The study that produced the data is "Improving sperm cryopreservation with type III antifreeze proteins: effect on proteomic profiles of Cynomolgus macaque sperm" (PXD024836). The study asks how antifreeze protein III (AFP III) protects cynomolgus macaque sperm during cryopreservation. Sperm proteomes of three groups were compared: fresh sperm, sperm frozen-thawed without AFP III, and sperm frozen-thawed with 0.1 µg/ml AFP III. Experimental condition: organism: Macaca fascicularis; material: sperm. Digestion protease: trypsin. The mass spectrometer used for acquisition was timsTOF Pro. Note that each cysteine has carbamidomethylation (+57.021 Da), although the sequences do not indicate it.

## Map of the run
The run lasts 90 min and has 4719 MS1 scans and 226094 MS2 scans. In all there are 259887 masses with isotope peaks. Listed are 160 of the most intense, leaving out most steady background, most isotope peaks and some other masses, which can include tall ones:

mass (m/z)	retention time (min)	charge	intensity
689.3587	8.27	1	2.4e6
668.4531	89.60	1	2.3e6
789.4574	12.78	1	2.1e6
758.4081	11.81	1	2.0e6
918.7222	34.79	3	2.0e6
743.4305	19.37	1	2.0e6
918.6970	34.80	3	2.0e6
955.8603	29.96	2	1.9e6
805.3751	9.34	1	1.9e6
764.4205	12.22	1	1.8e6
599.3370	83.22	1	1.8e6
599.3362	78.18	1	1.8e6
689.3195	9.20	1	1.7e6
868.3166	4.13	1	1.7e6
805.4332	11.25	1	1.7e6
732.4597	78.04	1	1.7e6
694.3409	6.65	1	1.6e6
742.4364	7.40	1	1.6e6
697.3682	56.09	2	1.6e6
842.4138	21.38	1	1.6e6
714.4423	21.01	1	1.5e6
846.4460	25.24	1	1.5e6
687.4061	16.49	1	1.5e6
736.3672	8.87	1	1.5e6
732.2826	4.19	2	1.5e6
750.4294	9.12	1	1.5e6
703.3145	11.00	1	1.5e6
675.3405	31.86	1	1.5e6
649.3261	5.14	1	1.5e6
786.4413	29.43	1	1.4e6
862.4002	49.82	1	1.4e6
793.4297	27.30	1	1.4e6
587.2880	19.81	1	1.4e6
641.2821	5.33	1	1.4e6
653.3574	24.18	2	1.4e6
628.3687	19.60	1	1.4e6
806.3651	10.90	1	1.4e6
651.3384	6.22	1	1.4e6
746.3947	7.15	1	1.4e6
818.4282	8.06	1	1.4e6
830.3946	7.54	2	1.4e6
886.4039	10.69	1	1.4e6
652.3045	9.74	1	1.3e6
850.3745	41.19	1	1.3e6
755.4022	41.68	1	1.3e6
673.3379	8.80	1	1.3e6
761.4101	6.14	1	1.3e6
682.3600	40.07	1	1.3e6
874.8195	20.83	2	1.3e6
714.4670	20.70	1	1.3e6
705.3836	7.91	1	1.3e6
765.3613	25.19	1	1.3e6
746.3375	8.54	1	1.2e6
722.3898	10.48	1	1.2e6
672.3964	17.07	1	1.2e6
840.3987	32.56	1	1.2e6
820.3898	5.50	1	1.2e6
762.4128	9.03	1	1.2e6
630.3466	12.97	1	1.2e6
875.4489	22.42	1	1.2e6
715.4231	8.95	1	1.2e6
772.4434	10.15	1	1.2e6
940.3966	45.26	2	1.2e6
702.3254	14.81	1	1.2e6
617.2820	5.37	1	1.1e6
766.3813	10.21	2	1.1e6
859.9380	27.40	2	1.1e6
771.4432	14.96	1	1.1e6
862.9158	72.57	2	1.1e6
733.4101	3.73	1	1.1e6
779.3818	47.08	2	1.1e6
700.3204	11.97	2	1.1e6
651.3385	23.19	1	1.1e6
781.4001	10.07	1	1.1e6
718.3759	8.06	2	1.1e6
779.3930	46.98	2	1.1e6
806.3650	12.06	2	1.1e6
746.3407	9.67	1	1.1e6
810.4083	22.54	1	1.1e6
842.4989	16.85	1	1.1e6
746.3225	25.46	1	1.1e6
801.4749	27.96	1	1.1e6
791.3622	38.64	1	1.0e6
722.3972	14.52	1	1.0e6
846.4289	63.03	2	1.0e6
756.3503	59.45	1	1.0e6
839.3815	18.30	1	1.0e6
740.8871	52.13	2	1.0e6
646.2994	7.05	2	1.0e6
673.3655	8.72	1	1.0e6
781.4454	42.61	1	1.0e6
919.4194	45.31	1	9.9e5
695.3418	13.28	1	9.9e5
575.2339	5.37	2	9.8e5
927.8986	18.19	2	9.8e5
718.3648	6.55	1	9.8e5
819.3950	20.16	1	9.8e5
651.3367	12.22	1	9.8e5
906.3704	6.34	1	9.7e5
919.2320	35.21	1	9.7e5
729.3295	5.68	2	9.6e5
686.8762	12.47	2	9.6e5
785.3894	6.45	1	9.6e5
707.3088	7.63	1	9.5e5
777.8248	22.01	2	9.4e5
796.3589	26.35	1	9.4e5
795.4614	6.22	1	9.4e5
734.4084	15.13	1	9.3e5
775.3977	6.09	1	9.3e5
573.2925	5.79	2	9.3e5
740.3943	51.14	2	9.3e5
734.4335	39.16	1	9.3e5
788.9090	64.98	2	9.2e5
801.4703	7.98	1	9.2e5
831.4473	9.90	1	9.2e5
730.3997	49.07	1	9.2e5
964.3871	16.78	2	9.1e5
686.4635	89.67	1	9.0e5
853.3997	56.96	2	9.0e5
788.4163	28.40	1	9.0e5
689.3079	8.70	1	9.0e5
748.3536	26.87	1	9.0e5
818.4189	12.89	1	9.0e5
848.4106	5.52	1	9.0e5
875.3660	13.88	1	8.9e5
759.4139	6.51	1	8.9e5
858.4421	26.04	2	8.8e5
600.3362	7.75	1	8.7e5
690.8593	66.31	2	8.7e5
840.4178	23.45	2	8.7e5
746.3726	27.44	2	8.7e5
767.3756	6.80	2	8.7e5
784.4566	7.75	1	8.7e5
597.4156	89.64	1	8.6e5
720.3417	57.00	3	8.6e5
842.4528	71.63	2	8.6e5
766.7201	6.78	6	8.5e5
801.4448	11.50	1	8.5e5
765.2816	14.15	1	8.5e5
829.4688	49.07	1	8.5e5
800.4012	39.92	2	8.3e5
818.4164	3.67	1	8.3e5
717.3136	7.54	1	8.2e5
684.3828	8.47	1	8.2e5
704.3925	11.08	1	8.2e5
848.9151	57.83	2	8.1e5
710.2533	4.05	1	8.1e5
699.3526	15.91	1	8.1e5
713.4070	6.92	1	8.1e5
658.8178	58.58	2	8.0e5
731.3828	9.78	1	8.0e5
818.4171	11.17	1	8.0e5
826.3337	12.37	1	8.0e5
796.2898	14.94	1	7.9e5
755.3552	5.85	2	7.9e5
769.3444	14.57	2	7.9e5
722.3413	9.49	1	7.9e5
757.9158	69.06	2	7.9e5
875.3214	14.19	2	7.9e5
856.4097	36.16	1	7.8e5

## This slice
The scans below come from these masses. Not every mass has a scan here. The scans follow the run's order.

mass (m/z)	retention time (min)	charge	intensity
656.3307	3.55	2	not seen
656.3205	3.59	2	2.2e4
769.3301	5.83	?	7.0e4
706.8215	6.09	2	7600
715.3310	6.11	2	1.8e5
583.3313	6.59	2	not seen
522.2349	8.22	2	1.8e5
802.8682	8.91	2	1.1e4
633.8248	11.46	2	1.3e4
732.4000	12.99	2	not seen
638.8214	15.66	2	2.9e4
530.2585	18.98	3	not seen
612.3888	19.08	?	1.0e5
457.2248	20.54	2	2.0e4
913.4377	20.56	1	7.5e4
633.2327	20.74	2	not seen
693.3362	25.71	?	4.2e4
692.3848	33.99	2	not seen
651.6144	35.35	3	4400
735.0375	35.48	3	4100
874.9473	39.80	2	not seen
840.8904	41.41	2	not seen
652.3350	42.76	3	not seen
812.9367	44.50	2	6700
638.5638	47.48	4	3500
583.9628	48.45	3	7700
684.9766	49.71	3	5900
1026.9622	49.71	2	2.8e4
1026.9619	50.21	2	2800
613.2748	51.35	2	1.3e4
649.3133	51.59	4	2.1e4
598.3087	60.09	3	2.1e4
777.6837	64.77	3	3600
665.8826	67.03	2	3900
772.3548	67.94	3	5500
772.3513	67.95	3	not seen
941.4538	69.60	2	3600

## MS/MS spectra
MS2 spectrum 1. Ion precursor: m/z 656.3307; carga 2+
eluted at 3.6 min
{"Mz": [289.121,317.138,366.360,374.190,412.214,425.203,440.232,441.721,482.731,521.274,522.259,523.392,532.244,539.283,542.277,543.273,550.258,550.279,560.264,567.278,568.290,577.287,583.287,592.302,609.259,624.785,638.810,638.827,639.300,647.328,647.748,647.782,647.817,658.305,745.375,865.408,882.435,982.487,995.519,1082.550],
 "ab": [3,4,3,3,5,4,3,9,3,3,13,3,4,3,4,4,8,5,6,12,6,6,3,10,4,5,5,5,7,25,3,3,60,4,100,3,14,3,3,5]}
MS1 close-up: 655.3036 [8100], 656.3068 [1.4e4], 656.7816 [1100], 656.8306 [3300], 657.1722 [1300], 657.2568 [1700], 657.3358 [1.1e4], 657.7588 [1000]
Fragment assignments:
- y6, 745.38
- precursor-NH3++, 647.82
- precursor-H2O++, 647.33
- y7, 882.44
- b5, 567.28
- y10++, 592.30
- y7++, 441.72
- b5-NH3, 550.26
- y4, 577.29
- y4-NH3, 560.26
- y9, 1082.55
- b4-H2O, 412.21
- y3, 440.23
- y8, 995.52
- y7-NH3, 865.41
Proposed peptide: QTSLHPAHQHR (prob. 0.99)

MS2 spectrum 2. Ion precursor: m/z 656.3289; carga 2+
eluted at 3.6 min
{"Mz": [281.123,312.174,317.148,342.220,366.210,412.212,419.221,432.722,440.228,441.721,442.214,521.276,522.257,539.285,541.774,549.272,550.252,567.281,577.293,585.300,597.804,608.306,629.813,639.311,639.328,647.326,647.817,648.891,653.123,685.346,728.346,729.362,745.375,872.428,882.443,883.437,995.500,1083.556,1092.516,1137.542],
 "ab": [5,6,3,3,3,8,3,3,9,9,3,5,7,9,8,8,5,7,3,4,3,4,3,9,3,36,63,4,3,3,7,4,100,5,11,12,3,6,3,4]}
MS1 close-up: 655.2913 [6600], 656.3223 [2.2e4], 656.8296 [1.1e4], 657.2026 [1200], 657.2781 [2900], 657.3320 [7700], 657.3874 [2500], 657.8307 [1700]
The same precursor as scan 1 and at about the same time. Recurring here: scan 1's b5, y3, y4, y6, y7, y7++ and y8.
Fragment assignments:
- y6, 745.38
- precursor-NH3++, 647.82
- precursor-H2O++, 647.33
- y7, 882.44
- y7++, 441.72
- a5, 539.29
- y3, 440.23
- b4-H2O, 412.21
- y9++, 541.77
- b5-H2O, 549.27
- y6-NH3, 728.35
- b5, 567.28
- y2, 312.17
- b5-NH3, 550.25
- b8, 872.43
- b10, 1137.54
- y4, 577.29
- b3, 317.15
- y8, 995.50
Proposed peptide: QTSLHPAHQHR (prob. 0.99)

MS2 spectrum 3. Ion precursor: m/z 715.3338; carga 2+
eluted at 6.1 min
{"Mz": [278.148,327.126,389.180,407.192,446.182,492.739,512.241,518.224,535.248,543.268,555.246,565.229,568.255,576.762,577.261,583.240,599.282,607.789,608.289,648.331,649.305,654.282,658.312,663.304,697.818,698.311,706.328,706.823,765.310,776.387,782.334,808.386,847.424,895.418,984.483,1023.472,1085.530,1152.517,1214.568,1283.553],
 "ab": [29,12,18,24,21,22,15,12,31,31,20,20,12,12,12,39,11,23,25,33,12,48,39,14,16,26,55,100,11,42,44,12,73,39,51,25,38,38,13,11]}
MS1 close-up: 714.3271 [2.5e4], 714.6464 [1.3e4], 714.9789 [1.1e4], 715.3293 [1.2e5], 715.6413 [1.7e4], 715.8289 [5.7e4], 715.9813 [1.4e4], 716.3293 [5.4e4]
Fragment assignments:
- precursor-NH3++, 706.82
- y7, 847.42
- precursor-H2O++, 706.33
- y8, 984.48
- b6, 654.28
- b7, 782.33
- y6, 776.39
- y11++, 658.31
- b8, 895.42
- b5, 583.24
- b10, 1152.52
- y9, 1085.53
- y5, 648.33
- y9++, 543.27
- y4, 535.25
- y2, 278.15
- b9, 1023.47
- y10++ iso1, 608.29
- y3, 407.19
- y10++, 607.79
- b4, 446.18
- a5, 555.25
- b5-H2O, 565.23
- y3-H2O, 389.18
- b9++, 512.24
- y10, 1214.57
- y4-NH3, 518.22
- b10++ iso1, 577.26
- y11-H2O++, 649.31
- b10++, 576.76
- b3-H2O, 327.13
- b7-NH3, 765.31
- b11, 1283.55
Proposed peptide: NTETHAQLQEMK (prob. 0.99)

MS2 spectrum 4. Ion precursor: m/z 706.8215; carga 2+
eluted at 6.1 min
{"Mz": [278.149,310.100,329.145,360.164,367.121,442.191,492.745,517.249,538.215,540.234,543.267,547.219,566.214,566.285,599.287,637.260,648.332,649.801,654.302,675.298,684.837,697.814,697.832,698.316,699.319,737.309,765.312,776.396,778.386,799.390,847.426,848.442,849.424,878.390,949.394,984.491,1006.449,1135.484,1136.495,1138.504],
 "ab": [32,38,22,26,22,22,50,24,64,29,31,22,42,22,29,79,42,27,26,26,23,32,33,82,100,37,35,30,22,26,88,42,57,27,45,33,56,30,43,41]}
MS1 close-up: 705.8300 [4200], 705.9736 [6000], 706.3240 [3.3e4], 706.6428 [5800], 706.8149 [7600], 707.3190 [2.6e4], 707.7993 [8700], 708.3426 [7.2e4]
Fragment assignments:
- y7, 847.43
- precursor-NH3++, 698.32
- b6, 637.26
- b9, 1006.45
- y8++, 492.75
- b5, 566.21
- y5, 648.33
- b3-H2O, 310.10
- a7, 737.31
- b7, 765.31
- y8, 984.49
- y2, 278.15
- precursor-H2O++, 697.81
- y9++, 543.27
- y6, 776.40
- b10, 1135.48
- y10-NH3++, 599.29
- b8, 878.39
- y11-NH3++, 649.80
Proposed peptide: N(-nh3)TETHAQLQEMK (prob. 0.40); alternatively something else (prob. 0.60)

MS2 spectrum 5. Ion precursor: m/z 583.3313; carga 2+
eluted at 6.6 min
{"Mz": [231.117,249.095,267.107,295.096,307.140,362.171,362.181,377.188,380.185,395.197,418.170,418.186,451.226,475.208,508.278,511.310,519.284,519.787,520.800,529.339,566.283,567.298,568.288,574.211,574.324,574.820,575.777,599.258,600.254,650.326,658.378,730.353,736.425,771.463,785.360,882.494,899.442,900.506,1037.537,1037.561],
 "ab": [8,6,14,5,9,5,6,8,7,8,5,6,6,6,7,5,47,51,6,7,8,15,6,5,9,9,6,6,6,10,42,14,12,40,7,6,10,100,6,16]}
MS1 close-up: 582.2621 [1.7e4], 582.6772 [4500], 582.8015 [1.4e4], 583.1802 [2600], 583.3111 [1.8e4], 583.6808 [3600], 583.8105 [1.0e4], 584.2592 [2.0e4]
Fragment assignments:
- y8, 900.51
- y9++ iso1, 519.79
- y9++, 519.28
- y6, 658.38
- y7, 771.46
- y9, 1037.56
- int HE, 267.11
- precursor-NH3++, 574.82
- precursor-H2O++, 574.32
- b3, 395.20
- b3-H2O, 377.19
- int HEI, 380.19
- b4, 508.28
- y5, 529.34
- y8-H2O, 882.49
- int HE-H2O, 249.10
Proposed peptide: KHEIEAAIVR (prob. 0.99)

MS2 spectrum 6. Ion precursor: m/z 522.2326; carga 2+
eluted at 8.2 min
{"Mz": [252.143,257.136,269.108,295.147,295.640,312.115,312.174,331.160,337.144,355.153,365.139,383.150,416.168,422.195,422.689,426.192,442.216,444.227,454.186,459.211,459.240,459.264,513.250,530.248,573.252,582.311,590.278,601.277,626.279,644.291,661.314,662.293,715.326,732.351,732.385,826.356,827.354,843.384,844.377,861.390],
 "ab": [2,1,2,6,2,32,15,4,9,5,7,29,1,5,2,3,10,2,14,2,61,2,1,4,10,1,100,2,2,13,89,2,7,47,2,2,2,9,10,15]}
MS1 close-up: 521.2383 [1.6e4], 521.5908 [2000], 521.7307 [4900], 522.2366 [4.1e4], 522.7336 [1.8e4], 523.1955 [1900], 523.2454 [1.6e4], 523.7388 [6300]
Fragment assignments:
- y4, 590.28
- y5, 661.31
- y3, 459.24
- y6, 732.35
- b3, 312.12
- b4, 383.15
- y7, 861.39
- y2, 312.17
- b5, 454.19
- y5-NH3, 644.29
- y3-NH3, 442.22
- y4-NH3, 573.25
- y7-H2O, 843.38
- b4-H2O, 365.14
- y6-NH3, 715.33
- y2-NH3, 295.15
- a4, 355.15
- y7-H2O++, 422.20
- y5++, 331.16
- a5, 426.19
- y4++, 295.64
- y7-NH3++, 422.69
- int MFH, 416.17
Proposed peptide: (pyro)-EAEAAMFHR (prob. 0.75); alternatively something else (prob. 0.25)

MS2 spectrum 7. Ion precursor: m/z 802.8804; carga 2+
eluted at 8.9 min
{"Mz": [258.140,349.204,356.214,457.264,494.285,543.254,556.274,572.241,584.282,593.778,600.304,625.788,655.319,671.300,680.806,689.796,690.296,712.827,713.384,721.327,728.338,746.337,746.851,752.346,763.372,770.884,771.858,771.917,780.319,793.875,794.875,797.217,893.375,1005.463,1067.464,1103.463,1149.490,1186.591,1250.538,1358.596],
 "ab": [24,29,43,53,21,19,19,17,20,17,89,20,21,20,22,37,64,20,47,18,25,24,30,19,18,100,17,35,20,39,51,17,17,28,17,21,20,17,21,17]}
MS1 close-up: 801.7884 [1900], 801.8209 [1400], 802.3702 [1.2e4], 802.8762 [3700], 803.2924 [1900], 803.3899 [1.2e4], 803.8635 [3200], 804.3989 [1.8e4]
Fragment assignments:
- precursor-CH4SO++, 770.88
- y5, 600.30
- b4, 457.26
- y6, 713.38
- b3, 356.21
- precursor-H2O++, 793.88
- y11++, 689.80
- y3, 349.20
- b8, 1005.46
- y12++, 746.34
Proposed peptide: LLETM(ox)CQLHNTTK (prob. 0.99)

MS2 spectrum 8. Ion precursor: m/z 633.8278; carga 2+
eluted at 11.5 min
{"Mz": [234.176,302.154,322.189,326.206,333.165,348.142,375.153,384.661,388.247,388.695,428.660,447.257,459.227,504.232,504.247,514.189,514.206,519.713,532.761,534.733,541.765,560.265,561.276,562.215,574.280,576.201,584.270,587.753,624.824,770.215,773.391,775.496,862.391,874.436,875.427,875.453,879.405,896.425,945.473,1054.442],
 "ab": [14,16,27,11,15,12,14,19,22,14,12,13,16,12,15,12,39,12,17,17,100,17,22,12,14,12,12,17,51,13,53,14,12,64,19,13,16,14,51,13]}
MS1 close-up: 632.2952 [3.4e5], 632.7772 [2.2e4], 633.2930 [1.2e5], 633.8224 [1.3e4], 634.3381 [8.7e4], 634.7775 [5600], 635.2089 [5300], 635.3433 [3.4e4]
Fragment assignments:
- y9++, 541.77
- y7, 874.44
- y6, 773.39
- y8, 945.47
- precursor-H2O++, 624.82
- int PQCQ, 514.21
- y3, 388.25
- y9-H2O++, 532.76
- b8, 879.41
- b9++, 504.23
Proposed peptide: IAHATPQCQIK (prob. 0.99)

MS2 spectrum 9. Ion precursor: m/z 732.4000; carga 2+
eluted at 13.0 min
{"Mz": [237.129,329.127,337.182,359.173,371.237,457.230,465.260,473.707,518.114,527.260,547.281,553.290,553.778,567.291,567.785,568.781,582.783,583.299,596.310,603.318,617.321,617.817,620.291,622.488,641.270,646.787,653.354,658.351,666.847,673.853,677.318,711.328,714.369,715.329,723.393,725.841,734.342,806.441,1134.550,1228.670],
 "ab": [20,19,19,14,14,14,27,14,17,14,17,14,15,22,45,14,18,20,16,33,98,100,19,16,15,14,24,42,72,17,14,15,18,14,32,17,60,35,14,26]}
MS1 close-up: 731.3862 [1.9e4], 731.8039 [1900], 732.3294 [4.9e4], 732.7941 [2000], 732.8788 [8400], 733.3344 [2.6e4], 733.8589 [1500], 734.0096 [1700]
Fragment assignments:
- b12++ iso1, 617.82
- b12++, 617.32
- b13++, 666.85
- b11++, 567.79
- y6, 658.35
- b8, 806.44
- precursor-H2O++, 723.39
- b2, 237.13
- y13-H2O++, 673.85
- b6, 596.31
- b11, 1134.55
- int PACVV, 527.26
- int CVV, 359.17
Proposed peptide: VHSSGKPIPACVVL (prob. 0.80); alternatively something else (prob. 0.20)

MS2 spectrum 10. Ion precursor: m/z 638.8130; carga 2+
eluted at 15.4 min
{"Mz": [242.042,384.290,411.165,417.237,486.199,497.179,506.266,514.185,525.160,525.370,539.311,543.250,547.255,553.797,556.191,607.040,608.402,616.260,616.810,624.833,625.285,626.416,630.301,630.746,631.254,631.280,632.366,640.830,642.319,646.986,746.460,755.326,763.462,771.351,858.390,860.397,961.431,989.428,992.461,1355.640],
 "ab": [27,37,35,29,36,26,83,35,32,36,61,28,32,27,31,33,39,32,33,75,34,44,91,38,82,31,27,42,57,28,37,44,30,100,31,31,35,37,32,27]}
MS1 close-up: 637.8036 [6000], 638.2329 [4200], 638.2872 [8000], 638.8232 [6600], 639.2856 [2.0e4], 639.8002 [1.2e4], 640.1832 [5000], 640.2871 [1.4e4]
Fragment assignments:
- b6, 771.35
- precursor-NH3++, 630.30
- y4, 506.27
- b8, 989.43
- a8, 961.43
- y8, 992.46
- b7, 858.39
- b4, 543.25
Proposed peptide: RQEELDSMIR (prob. 0.98)

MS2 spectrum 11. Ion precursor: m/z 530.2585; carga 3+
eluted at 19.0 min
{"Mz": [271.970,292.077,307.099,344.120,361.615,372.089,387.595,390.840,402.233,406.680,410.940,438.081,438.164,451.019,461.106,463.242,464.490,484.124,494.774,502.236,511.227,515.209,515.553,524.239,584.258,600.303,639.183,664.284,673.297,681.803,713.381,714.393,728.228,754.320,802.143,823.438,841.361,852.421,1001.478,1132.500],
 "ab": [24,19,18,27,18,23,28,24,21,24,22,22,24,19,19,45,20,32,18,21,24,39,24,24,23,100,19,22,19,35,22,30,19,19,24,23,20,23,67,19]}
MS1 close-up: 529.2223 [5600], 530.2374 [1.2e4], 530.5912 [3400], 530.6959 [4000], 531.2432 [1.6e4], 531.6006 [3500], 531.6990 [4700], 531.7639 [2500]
Relative to scan 7, this peptide measures about 15.99 Da lighter. The peaks in common include that scan's y5 and y6. Moved by the same mass, divided by the ion's charge: scan 7's y11++ to 681.80.
Fragment assignments:
- y5, 600.30
- y8, 1001.48
- y4, 463.24
- y11++, 681.80
- y7-H2O, 823.44
- y6, 713.38
- y11-NH3++, 673.30
- y9, 1132.50
Proposed peptide: LLETMCQLHNTTK (prob. 0.90)

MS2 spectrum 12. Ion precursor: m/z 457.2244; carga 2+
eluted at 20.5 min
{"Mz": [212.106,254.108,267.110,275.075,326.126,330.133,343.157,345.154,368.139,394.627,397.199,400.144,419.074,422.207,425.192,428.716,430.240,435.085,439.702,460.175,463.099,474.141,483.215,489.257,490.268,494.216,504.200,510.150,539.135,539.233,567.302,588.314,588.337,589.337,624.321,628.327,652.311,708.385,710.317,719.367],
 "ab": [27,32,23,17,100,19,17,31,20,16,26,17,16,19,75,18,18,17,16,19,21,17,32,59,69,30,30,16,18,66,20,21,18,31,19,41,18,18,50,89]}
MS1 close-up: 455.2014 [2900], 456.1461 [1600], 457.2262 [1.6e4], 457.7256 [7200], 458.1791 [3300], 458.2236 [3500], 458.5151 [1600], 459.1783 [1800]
Fragment assignments:
- b3, 326.13
- y6, 719.37
- b4, 425.19
- b5, 539.23
- y4, 489.26
- int MVN, 345.15
- a4, 397.20
- a6, 624.32
- y7++, 428.72
- y5, 588.34
- b6, 652.31
- int NLD, 343.16
Proposed peptide: GHMVNLDK (prob. 0.99)

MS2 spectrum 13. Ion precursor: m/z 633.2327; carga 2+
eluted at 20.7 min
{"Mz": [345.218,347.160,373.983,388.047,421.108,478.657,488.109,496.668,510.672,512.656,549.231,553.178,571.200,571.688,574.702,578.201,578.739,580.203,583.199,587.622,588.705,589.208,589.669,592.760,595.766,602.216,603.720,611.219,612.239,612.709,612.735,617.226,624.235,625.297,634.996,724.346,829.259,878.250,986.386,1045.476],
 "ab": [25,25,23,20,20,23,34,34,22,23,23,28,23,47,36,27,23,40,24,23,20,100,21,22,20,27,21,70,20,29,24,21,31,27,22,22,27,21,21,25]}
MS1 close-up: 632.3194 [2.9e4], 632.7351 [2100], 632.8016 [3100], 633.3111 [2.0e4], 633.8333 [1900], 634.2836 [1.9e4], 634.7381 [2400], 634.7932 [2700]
Fragment assignments: no assignments
Proposed peptide: no confident match

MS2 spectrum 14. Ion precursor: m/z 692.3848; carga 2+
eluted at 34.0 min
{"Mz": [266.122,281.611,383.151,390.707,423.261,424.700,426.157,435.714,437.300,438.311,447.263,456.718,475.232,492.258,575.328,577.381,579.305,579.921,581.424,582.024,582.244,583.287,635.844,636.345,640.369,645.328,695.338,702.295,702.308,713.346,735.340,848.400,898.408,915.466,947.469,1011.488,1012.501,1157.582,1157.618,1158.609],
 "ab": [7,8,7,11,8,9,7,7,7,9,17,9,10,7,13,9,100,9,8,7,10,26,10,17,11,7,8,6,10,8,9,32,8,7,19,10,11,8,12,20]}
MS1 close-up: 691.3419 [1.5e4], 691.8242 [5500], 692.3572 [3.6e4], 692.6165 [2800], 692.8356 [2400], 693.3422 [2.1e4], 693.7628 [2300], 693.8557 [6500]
Fragment assignments:
- y9++, 579.31
- y6, 848.40
- y4, 583.29
- y7, 947.47
- int PLVHQ, 575.33
- y9, 1157.62
- y10++, 635.84
- y6++, 424.70
- y3, 423.26
- b4, 437.30
- int HQ, 266.12
Proposed peptide: LLPLVHQCYLK (prob. 0.99)

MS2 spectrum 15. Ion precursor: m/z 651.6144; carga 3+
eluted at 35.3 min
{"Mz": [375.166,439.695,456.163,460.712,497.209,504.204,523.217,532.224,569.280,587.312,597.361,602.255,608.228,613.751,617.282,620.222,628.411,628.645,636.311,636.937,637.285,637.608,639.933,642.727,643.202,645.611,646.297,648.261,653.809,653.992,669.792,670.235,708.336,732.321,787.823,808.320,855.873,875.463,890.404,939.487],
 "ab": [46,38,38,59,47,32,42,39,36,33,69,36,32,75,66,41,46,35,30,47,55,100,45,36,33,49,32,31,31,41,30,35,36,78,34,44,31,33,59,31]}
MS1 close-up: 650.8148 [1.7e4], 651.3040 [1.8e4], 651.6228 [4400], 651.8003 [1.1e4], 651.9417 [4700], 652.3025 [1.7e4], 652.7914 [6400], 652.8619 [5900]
Fragment assignments: no assignments
Proposed peptide: no reliable match

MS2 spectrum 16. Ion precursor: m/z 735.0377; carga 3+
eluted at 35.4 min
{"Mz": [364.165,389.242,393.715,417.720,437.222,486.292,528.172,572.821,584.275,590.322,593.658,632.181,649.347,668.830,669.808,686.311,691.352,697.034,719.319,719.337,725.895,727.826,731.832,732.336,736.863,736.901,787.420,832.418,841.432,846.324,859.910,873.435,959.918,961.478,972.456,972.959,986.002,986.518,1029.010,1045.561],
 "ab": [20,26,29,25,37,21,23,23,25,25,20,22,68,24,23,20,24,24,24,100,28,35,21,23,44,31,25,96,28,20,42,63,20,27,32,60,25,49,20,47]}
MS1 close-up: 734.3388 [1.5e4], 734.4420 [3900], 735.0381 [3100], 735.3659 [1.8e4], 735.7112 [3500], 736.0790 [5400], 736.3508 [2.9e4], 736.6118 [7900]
Fragment assignments:
- b7, 719.34
- b8, 832.42
- y5, 649.35
- y7, 873.44
- b17++ iso1, 972.96
- y8, 986.52
- y7++, 437.22
- b17++, 972.46
- y4, 486.29
Proposed peptide: HPST(-h2o)SNLLQEQISHYPEIK (prob. 0.35); alternatively HPS(-h2o)TSNLLQEQISHYPEIK (prob. 0.25); alternatively HPSTS(-h2o)NLLQEQISHYPEIK (prob. 0.25); alternatively something else (prob. 0.15)
Too few site-determining ions to place the modification firmly.

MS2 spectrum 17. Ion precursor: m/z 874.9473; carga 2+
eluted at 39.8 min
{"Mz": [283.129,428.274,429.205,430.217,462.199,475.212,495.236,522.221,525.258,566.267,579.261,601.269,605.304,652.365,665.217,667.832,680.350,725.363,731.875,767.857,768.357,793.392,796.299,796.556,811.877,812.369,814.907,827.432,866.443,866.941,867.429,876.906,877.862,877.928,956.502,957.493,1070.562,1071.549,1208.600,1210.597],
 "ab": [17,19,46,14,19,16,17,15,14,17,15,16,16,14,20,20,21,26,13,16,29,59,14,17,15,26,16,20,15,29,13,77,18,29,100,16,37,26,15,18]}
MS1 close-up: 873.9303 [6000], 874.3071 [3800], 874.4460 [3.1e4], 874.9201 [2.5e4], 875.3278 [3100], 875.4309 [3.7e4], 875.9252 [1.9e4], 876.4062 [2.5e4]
Fragment assignments:
- y9, 956.50
- b6, 793.39
- b3, 429.21
- y10, 1070.56
- precursor-NH3++ iso1, 866.94
- y13++, 725.36
- precursor-NH3++, 866.44
Proposed peptide: WIEIHNPATNEVIGR (prob. 0.90)

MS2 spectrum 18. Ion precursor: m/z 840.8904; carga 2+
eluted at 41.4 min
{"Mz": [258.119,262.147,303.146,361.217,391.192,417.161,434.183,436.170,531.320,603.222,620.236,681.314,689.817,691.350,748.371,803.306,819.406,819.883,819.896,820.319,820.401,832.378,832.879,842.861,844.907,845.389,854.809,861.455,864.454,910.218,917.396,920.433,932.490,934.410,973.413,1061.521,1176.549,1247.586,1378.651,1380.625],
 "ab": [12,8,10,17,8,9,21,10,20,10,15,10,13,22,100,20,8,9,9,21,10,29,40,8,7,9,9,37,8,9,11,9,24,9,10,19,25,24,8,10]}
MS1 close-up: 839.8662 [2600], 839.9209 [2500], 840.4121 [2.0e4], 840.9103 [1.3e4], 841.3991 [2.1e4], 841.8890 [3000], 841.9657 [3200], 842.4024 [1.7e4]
Fragment assignments:
- y7, 748.37
- precursor-NH3++ iso1, 832.88
- y8, 861.46
- precursor-NH3++, 832.38
- y11, 1176.55
- y9, 932.49
- y12, 1247.59
- y6, 691.35
- b3, 434.18
- b7, 820.32
- b7-NH3, 803.31
- y5, 531.32
- y10, 1061.52
- y3, 361.22
- b5, 620.24
- y13++, 689.82
- y13-NH3++, 681.31
- b2, 303.15
- b5-NH3, 603.22
- b9-NH3, 973.41
- b3-NH3, 417.16
- y13, 1378.65
- y2, 262.15
Proposed peptide: K(carb)MMADEALGCGLVSR (prob. 0.65); alternatively (carb)-KMMADEALGCGLVSR (prob. 0.25)
Too few site-determining ions to place the modification firmly.

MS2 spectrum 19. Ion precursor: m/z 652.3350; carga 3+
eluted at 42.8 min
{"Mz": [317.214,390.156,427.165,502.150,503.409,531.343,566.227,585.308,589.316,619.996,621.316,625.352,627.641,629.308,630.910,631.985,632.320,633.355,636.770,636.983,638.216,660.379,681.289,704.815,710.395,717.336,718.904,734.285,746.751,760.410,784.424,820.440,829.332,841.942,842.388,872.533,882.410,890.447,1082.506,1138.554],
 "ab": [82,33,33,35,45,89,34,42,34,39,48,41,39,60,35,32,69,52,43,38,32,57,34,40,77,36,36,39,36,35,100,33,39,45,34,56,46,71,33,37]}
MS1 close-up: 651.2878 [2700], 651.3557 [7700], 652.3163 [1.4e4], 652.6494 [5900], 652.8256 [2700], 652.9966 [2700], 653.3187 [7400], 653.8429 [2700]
Fragment assignments:
- y13++, 784.42
- y5, 531.34
- y3, 317.21
- y12-NH3++, 710.40
- y15-NH3++, 890.45
- y6, 660.38
- y8, 872.53
- y11++, 633.36
- y14++, 841.94
- y12++, 718.90
- b5-NH3, 502.15
Proposed peptide: GTNDMK(carb)QQHVIETLIGK (prob. 0.40); alternatively something else (prob. 0.60)

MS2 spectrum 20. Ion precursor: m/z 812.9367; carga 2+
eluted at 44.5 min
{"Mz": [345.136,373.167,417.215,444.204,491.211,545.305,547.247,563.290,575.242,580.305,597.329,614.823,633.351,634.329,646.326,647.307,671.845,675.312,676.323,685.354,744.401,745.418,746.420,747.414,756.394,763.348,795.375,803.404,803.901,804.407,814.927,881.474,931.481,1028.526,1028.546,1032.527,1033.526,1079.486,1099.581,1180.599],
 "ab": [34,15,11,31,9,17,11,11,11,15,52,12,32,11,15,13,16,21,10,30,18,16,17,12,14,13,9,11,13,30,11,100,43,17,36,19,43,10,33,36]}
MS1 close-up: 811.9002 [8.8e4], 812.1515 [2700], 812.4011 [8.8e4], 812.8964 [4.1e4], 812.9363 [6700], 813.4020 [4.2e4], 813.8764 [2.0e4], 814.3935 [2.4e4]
Fragment assignments:
- y8, 881.47
- b6, 597.33
- y9, 1028.55
- y10, 1099.58
- y6, 685.35
- b7, 744.40
- b6-NH3, 580.31
- y14++, 756.39
Proposed peptide: LAVNQAFPVSNTHVK (prob. 0.90)

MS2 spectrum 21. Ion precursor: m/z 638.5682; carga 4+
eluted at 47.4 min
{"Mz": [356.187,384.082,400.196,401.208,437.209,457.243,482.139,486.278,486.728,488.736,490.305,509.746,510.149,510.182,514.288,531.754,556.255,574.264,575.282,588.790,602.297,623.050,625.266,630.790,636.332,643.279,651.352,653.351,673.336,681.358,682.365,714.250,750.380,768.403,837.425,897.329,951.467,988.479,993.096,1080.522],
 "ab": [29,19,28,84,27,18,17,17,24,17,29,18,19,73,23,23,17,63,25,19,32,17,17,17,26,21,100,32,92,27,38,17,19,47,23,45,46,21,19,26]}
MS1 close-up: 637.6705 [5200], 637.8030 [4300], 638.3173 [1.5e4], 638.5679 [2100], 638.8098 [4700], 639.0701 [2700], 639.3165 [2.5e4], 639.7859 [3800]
Fragment assignments:
- y5, 651.35
- b6, 673.34
- y3, 401.21
- b5, 574.26
- b7-H2O, 768.40
- y7, 951.47
- y10++, 653.35
- int IQN, 356.19
- b4, 437.21
- y6, 837.43
- y8-NH3++, 531.75
- y4, 514.29
- b9, 988.48
- b5-H2O, 556.26
Proposed peptide: ALDHHVISDEEIIQNWHLPER (prob. 0.90)

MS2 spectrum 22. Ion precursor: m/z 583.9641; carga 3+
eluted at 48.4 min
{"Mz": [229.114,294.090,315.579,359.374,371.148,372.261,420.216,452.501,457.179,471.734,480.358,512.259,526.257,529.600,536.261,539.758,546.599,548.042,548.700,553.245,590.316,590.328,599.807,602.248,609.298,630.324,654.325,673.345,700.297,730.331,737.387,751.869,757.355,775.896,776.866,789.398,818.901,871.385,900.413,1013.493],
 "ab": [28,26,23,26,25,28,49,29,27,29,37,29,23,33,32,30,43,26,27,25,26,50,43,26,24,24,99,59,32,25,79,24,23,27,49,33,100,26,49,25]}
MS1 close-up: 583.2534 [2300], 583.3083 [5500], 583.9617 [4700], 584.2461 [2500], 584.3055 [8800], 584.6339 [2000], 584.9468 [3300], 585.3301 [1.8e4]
Fragment assignments:
- y14++, 818.90
- y6, 737.39
- y11++, 673.35
- y5, 590.33
- b8, 900.41
- y3, 420.22
- int GFHD, 457.18
- b9, 1013.49
- b11++, 609.30
Proposed peptide: LSGFHDKDLFGIWSK (prob. 0.99)

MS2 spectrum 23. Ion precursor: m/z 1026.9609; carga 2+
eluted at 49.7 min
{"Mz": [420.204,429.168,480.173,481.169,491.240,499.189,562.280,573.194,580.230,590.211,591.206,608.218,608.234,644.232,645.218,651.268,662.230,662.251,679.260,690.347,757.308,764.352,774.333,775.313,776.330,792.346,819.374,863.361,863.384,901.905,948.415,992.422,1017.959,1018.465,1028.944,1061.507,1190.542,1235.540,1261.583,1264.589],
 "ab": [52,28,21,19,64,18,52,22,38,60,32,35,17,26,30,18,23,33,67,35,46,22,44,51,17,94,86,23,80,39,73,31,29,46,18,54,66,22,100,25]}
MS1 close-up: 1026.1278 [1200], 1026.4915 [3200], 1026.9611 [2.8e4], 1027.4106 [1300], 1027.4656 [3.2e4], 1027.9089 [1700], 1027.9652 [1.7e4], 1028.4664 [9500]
Fragment assignments:
- y12, 1261.58
- b8, 792.35
- y8, 819.37
- b9, 863.38
- y9, 948.42
- b7, 679.26
- y11, 1190.54
- y5, 491.24
- b6-H2O, 590.21
- y10, 1061.51
- y4, 420.20
- y6, 562.28
- b8-NH3, 775.31
- precursor-NH3++, 1018.47
- b8-H2O, 774.33
- y18++, 901.91
- a6, 580.23
- y7, 690.35
- b7-NH3, 662.25
- b6-NH3, 591.21
- b10, 992.42
- precursor-H2O++, 1017.96
- a8, 764.35
- b4, 480.17
- a7, 651.27
- b6, 608.23
Proposed peptide: YSNDGAALAELEEQAASADK (prob. 0.99)

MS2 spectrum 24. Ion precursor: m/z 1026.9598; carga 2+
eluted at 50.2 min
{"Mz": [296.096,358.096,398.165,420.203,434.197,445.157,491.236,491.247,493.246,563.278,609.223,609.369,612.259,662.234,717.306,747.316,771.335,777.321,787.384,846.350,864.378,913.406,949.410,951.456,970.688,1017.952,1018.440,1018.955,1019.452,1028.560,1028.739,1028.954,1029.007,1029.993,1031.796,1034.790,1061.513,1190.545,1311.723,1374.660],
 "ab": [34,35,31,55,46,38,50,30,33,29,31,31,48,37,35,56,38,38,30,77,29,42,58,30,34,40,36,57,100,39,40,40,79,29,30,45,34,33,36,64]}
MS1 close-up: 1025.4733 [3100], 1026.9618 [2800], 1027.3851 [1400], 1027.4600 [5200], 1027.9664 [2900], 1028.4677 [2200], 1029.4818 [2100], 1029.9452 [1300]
Same precursor as scan 23. Recurring here: scan 23's y4, y5, y10 and y11.
Fragment assignments:
- b9-NH3, 846.35
- y13, 1374.66
- y4, 420.20
- precursor-H2O++, 1017.95
- b7-NH3, 662.23
- precursor-NH3++, 1018.44
- y10, 1061.51
- y11, 1190.55
- y5, 491.25
- y16++, 787.38
Proposed peptide: YSNDGAALAELEEQAASADK (prob. 0.80); alternatively something else (prob. 0.20)

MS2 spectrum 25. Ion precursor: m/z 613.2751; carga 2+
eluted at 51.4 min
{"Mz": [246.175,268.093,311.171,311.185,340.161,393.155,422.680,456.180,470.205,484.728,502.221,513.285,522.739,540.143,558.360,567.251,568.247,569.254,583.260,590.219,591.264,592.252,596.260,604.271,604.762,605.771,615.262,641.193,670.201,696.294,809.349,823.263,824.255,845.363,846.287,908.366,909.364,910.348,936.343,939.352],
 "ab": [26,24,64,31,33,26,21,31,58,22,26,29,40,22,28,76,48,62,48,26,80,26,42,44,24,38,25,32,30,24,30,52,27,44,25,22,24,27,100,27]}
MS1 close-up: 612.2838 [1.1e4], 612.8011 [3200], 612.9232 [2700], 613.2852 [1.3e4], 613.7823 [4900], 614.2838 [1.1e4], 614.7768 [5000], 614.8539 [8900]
Fragment assignments: no assignments
Proposed peptide: unknown

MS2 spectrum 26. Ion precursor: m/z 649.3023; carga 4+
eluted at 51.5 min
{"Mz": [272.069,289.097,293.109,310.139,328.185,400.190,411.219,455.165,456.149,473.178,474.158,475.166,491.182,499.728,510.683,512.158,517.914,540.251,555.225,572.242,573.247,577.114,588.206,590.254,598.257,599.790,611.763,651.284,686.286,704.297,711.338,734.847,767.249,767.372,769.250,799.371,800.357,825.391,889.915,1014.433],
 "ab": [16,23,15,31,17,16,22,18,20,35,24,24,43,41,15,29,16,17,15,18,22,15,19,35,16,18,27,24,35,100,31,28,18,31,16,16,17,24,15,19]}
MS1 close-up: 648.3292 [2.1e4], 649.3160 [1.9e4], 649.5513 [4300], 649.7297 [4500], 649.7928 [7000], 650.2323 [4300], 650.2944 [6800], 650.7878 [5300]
Fragment assignments:
- b6, 704.30
- b4, 491.18
- b4-H2O, 473.18
- b5, 590.25
- b6-H2O, 686.29
- y2, 310.14
- y13++, 767.37
- y10++, 611.76
- b4-NH3, 474.16
- b2, 289.10
- y8, 1014.43
- b5-H2O, 572.24
- int HEMG, 455.17
- b7-NH3, 800.36
- int DLV, 328.19
- b2-NH3, 272.07
- b7-H2O, 799.37
- y2-NH3, 293.11
Proposed peptide: QCTTVNLEDLVVAHHEMGHIQY (prob. 0.90)

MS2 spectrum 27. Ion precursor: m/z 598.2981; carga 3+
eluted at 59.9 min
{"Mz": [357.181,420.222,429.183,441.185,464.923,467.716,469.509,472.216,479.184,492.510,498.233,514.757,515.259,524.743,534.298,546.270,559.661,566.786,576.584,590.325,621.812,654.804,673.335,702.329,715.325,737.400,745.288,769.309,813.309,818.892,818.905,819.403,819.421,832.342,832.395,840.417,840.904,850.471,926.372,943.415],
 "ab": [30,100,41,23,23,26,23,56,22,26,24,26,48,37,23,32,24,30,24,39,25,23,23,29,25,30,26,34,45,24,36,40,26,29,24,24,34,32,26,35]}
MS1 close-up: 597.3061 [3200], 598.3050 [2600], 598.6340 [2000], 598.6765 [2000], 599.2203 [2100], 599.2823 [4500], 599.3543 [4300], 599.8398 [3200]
Fragment assignments:
- y3, 420.22
- b8++, 472.22
- int SGFH, 429.18
- y14++ iso1, 819.40
- y5, 590.33
- y14++, 818.91
- b8, 943.42
- y14+++, 546.27
- y7, 850.47
- y6, 737.40
- y11++, 673.34
Proposed peptide: (carb)-LSGFHDKDLFGIWSK (prob. 0.35); alternatively something else (prob. 0.65)

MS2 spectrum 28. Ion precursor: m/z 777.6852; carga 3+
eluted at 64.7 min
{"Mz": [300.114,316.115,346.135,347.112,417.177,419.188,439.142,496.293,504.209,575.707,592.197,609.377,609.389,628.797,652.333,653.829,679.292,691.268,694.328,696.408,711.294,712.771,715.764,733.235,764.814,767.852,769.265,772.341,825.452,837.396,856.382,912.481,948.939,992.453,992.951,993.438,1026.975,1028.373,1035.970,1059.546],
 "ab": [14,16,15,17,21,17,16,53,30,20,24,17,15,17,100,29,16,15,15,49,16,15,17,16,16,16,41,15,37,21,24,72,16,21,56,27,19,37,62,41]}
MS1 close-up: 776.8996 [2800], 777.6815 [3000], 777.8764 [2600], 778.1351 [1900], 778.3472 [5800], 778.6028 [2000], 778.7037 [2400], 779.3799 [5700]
Fragment assignments:
- y11++, 652.33
- y8, 912.48
- y18++, 1035.97
- y4, 496.29
- y6, 696.41
- y9, 1059.55
- y7, 825.45
- b9, 1028.37
- b5-H2O, 504.21
- b4-H2O, 417.18
- y17++, 992.45
- y18-H2O++, 1026.98
- y16++, 948.94
- y5, 609.39
Proposed peptide: M(ox)LSSSFEDDPFFSESILAHR (prob. 0.99)

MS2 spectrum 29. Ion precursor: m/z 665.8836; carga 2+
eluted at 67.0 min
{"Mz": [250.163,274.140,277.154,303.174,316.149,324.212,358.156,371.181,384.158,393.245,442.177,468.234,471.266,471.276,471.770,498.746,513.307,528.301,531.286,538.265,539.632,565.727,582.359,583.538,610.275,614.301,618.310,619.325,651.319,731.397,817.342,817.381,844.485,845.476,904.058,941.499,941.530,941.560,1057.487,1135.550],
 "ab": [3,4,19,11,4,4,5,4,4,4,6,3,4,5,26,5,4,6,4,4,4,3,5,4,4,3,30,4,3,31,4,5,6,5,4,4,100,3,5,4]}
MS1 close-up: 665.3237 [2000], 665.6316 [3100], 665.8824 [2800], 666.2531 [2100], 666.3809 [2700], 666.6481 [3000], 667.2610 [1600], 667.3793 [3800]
Fragment assignments:
- y9, 941.53
- y7, 731.40
- y6, 618.31
- b2, 277.15
- y3, 303.17
- y8, 844.49
- b5-H2O, 582.36
- y9++, 471.28
- y5, 531.29
- int SIN(deam), 316.15
Proposed peptide: YLIPIISIN(deam)GAR (prob. 0.98)

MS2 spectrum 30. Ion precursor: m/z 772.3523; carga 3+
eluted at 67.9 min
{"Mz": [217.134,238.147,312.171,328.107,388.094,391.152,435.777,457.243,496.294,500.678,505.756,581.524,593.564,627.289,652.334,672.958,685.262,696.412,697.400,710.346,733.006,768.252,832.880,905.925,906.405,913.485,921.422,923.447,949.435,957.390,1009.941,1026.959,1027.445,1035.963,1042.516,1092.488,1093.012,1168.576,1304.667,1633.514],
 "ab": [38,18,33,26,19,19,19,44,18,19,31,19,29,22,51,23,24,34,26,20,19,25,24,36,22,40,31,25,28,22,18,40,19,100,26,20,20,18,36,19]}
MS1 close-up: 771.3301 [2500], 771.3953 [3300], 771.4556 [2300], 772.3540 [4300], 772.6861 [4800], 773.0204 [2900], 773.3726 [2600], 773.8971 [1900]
Relative to scan 28, the neutral mass is about 16.00 Da lighter. Shared peaks include scan 28's y4, y6, y11++ and y18++.
Fragment assignments:
- y18++, 1035.96
- y11++, 652.33
- y18-H2O++, 1026.96
- a2, 217.13
- y6, 696.41
- y9-NH3, 1042.52
- y18-NH3++, 1027.45
- y4, 496.29
Proposed peptide: MLSSSFEDDPFFSESILAHR (prob. 0.60); alternatively something else (prob. 0.40)

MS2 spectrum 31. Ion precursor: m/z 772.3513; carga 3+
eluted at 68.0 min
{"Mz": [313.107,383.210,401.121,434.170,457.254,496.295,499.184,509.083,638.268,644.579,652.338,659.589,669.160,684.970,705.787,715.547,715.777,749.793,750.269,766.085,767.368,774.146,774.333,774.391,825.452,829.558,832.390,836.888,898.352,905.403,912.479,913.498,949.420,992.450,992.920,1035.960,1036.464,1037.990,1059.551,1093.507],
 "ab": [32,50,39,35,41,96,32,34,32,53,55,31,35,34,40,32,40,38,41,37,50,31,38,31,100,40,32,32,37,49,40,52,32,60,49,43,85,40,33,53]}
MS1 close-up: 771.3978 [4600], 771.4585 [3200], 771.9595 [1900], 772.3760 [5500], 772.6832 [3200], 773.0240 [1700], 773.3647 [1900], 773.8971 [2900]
Relative to scan 28, this peptide measures about 16.00 Da lighter. The peaks in common include that scan's y4, y7, y8, y9, y11++, y17++ and y18++.
Fragment assignments:
- y7, 825.45
- y4, 496.30
- y18++ iso1, 1036.46
- y17++, 992.45
- y11++, 652.34
- y13++, 767.37
- y3, 383.21
- y18++, 1035.96
- y8, 912.48
- y9, 1059.55
Proposed peptide: MLSSSFEDDPFFSESILAHR (prob. 0.90)

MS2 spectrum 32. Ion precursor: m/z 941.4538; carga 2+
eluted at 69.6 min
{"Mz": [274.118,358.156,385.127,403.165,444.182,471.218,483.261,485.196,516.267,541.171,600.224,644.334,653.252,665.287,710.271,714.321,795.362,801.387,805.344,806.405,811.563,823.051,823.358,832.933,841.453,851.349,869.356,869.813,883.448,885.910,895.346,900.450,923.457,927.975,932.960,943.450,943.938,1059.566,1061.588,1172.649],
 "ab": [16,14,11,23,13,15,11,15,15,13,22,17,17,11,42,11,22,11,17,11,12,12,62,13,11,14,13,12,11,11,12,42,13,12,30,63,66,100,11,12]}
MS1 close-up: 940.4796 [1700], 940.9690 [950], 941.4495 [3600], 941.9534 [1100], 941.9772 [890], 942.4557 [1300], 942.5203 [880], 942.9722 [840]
Fragment assignments:
- y9, 1059.57
- b7, 823.36
- b6, 710.27
- precursor-NH3++, 932.96
- b3, 403.17
- a7, 795.36
- b5, 653.25
- b7-H2O, 805.34
- b2, 274.12
- int EDI, 358.16
- y10, 1172.65
Proposed peptide: LCESYGLPLTEDILMK (prob. 0.90)

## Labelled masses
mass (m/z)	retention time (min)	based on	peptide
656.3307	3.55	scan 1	QTSLHPAHQHR
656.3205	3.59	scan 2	QTSLHPAHQHR
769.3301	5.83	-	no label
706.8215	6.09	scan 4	N(-nh3)TETHAQLQEMK (only a guess)
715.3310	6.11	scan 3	NTETHAQLQEMK
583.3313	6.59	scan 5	KHEIEAAIVR
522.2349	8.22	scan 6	(pyro)-EAEAAMFHR (uncertain)
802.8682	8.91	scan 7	LLETM(ox)CQLHNTTK
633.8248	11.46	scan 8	IAHATPQCQIK
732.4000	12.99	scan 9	VHSSGKPIPACVVL (uncertain)
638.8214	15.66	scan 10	RQEELDSMIR
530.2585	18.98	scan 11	LLETMCQLHNTTK
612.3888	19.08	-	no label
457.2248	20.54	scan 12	GHMVNLDK
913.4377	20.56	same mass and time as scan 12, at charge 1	GHMVNLDK
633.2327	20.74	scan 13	no label
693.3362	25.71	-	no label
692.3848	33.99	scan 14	LLPLVHQCYLK
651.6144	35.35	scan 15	no label
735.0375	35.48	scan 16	HPST(-h2o)SNLLQEQISHYPEIK (site uncertain)
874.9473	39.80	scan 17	WIEIHNPATNEVIGR
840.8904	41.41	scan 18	K(carb)MMADEALGCGLVSR (site uncertain)
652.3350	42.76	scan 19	GTNDMK(carb)QQHVIETLIGK (only a guess)
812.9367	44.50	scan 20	LAVNQAFPVSNTHVK
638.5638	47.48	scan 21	ALDHHVISDEEIIQNWHLPER
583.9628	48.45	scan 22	LSGFHDKDLFGIWSK
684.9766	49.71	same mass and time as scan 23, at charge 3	YSNDGAALAELEEQAASADK
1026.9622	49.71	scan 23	YSNDGAALAELEEQAASADK
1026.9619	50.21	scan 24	YSNDGAALAELEEQAASADK (uncertain)
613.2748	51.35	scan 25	no label
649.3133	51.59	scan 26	QCTTVNLEDLVVAHHEMGHIQY
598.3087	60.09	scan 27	(carb)-LSGFHDKDLFGIWSK (only a guess)
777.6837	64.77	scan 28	M(ox)LSSSFEDDPFFSESILAHR
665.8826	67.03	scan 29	YLIPIISIN(deam)GAR
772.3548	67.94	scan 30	MLSSSFEDDPFFSESILAHR (uncertain)
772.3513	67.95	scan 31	MLSSSFEDDPFFSESILAHR
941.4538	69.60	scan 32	LCESYGLPLTEDILMK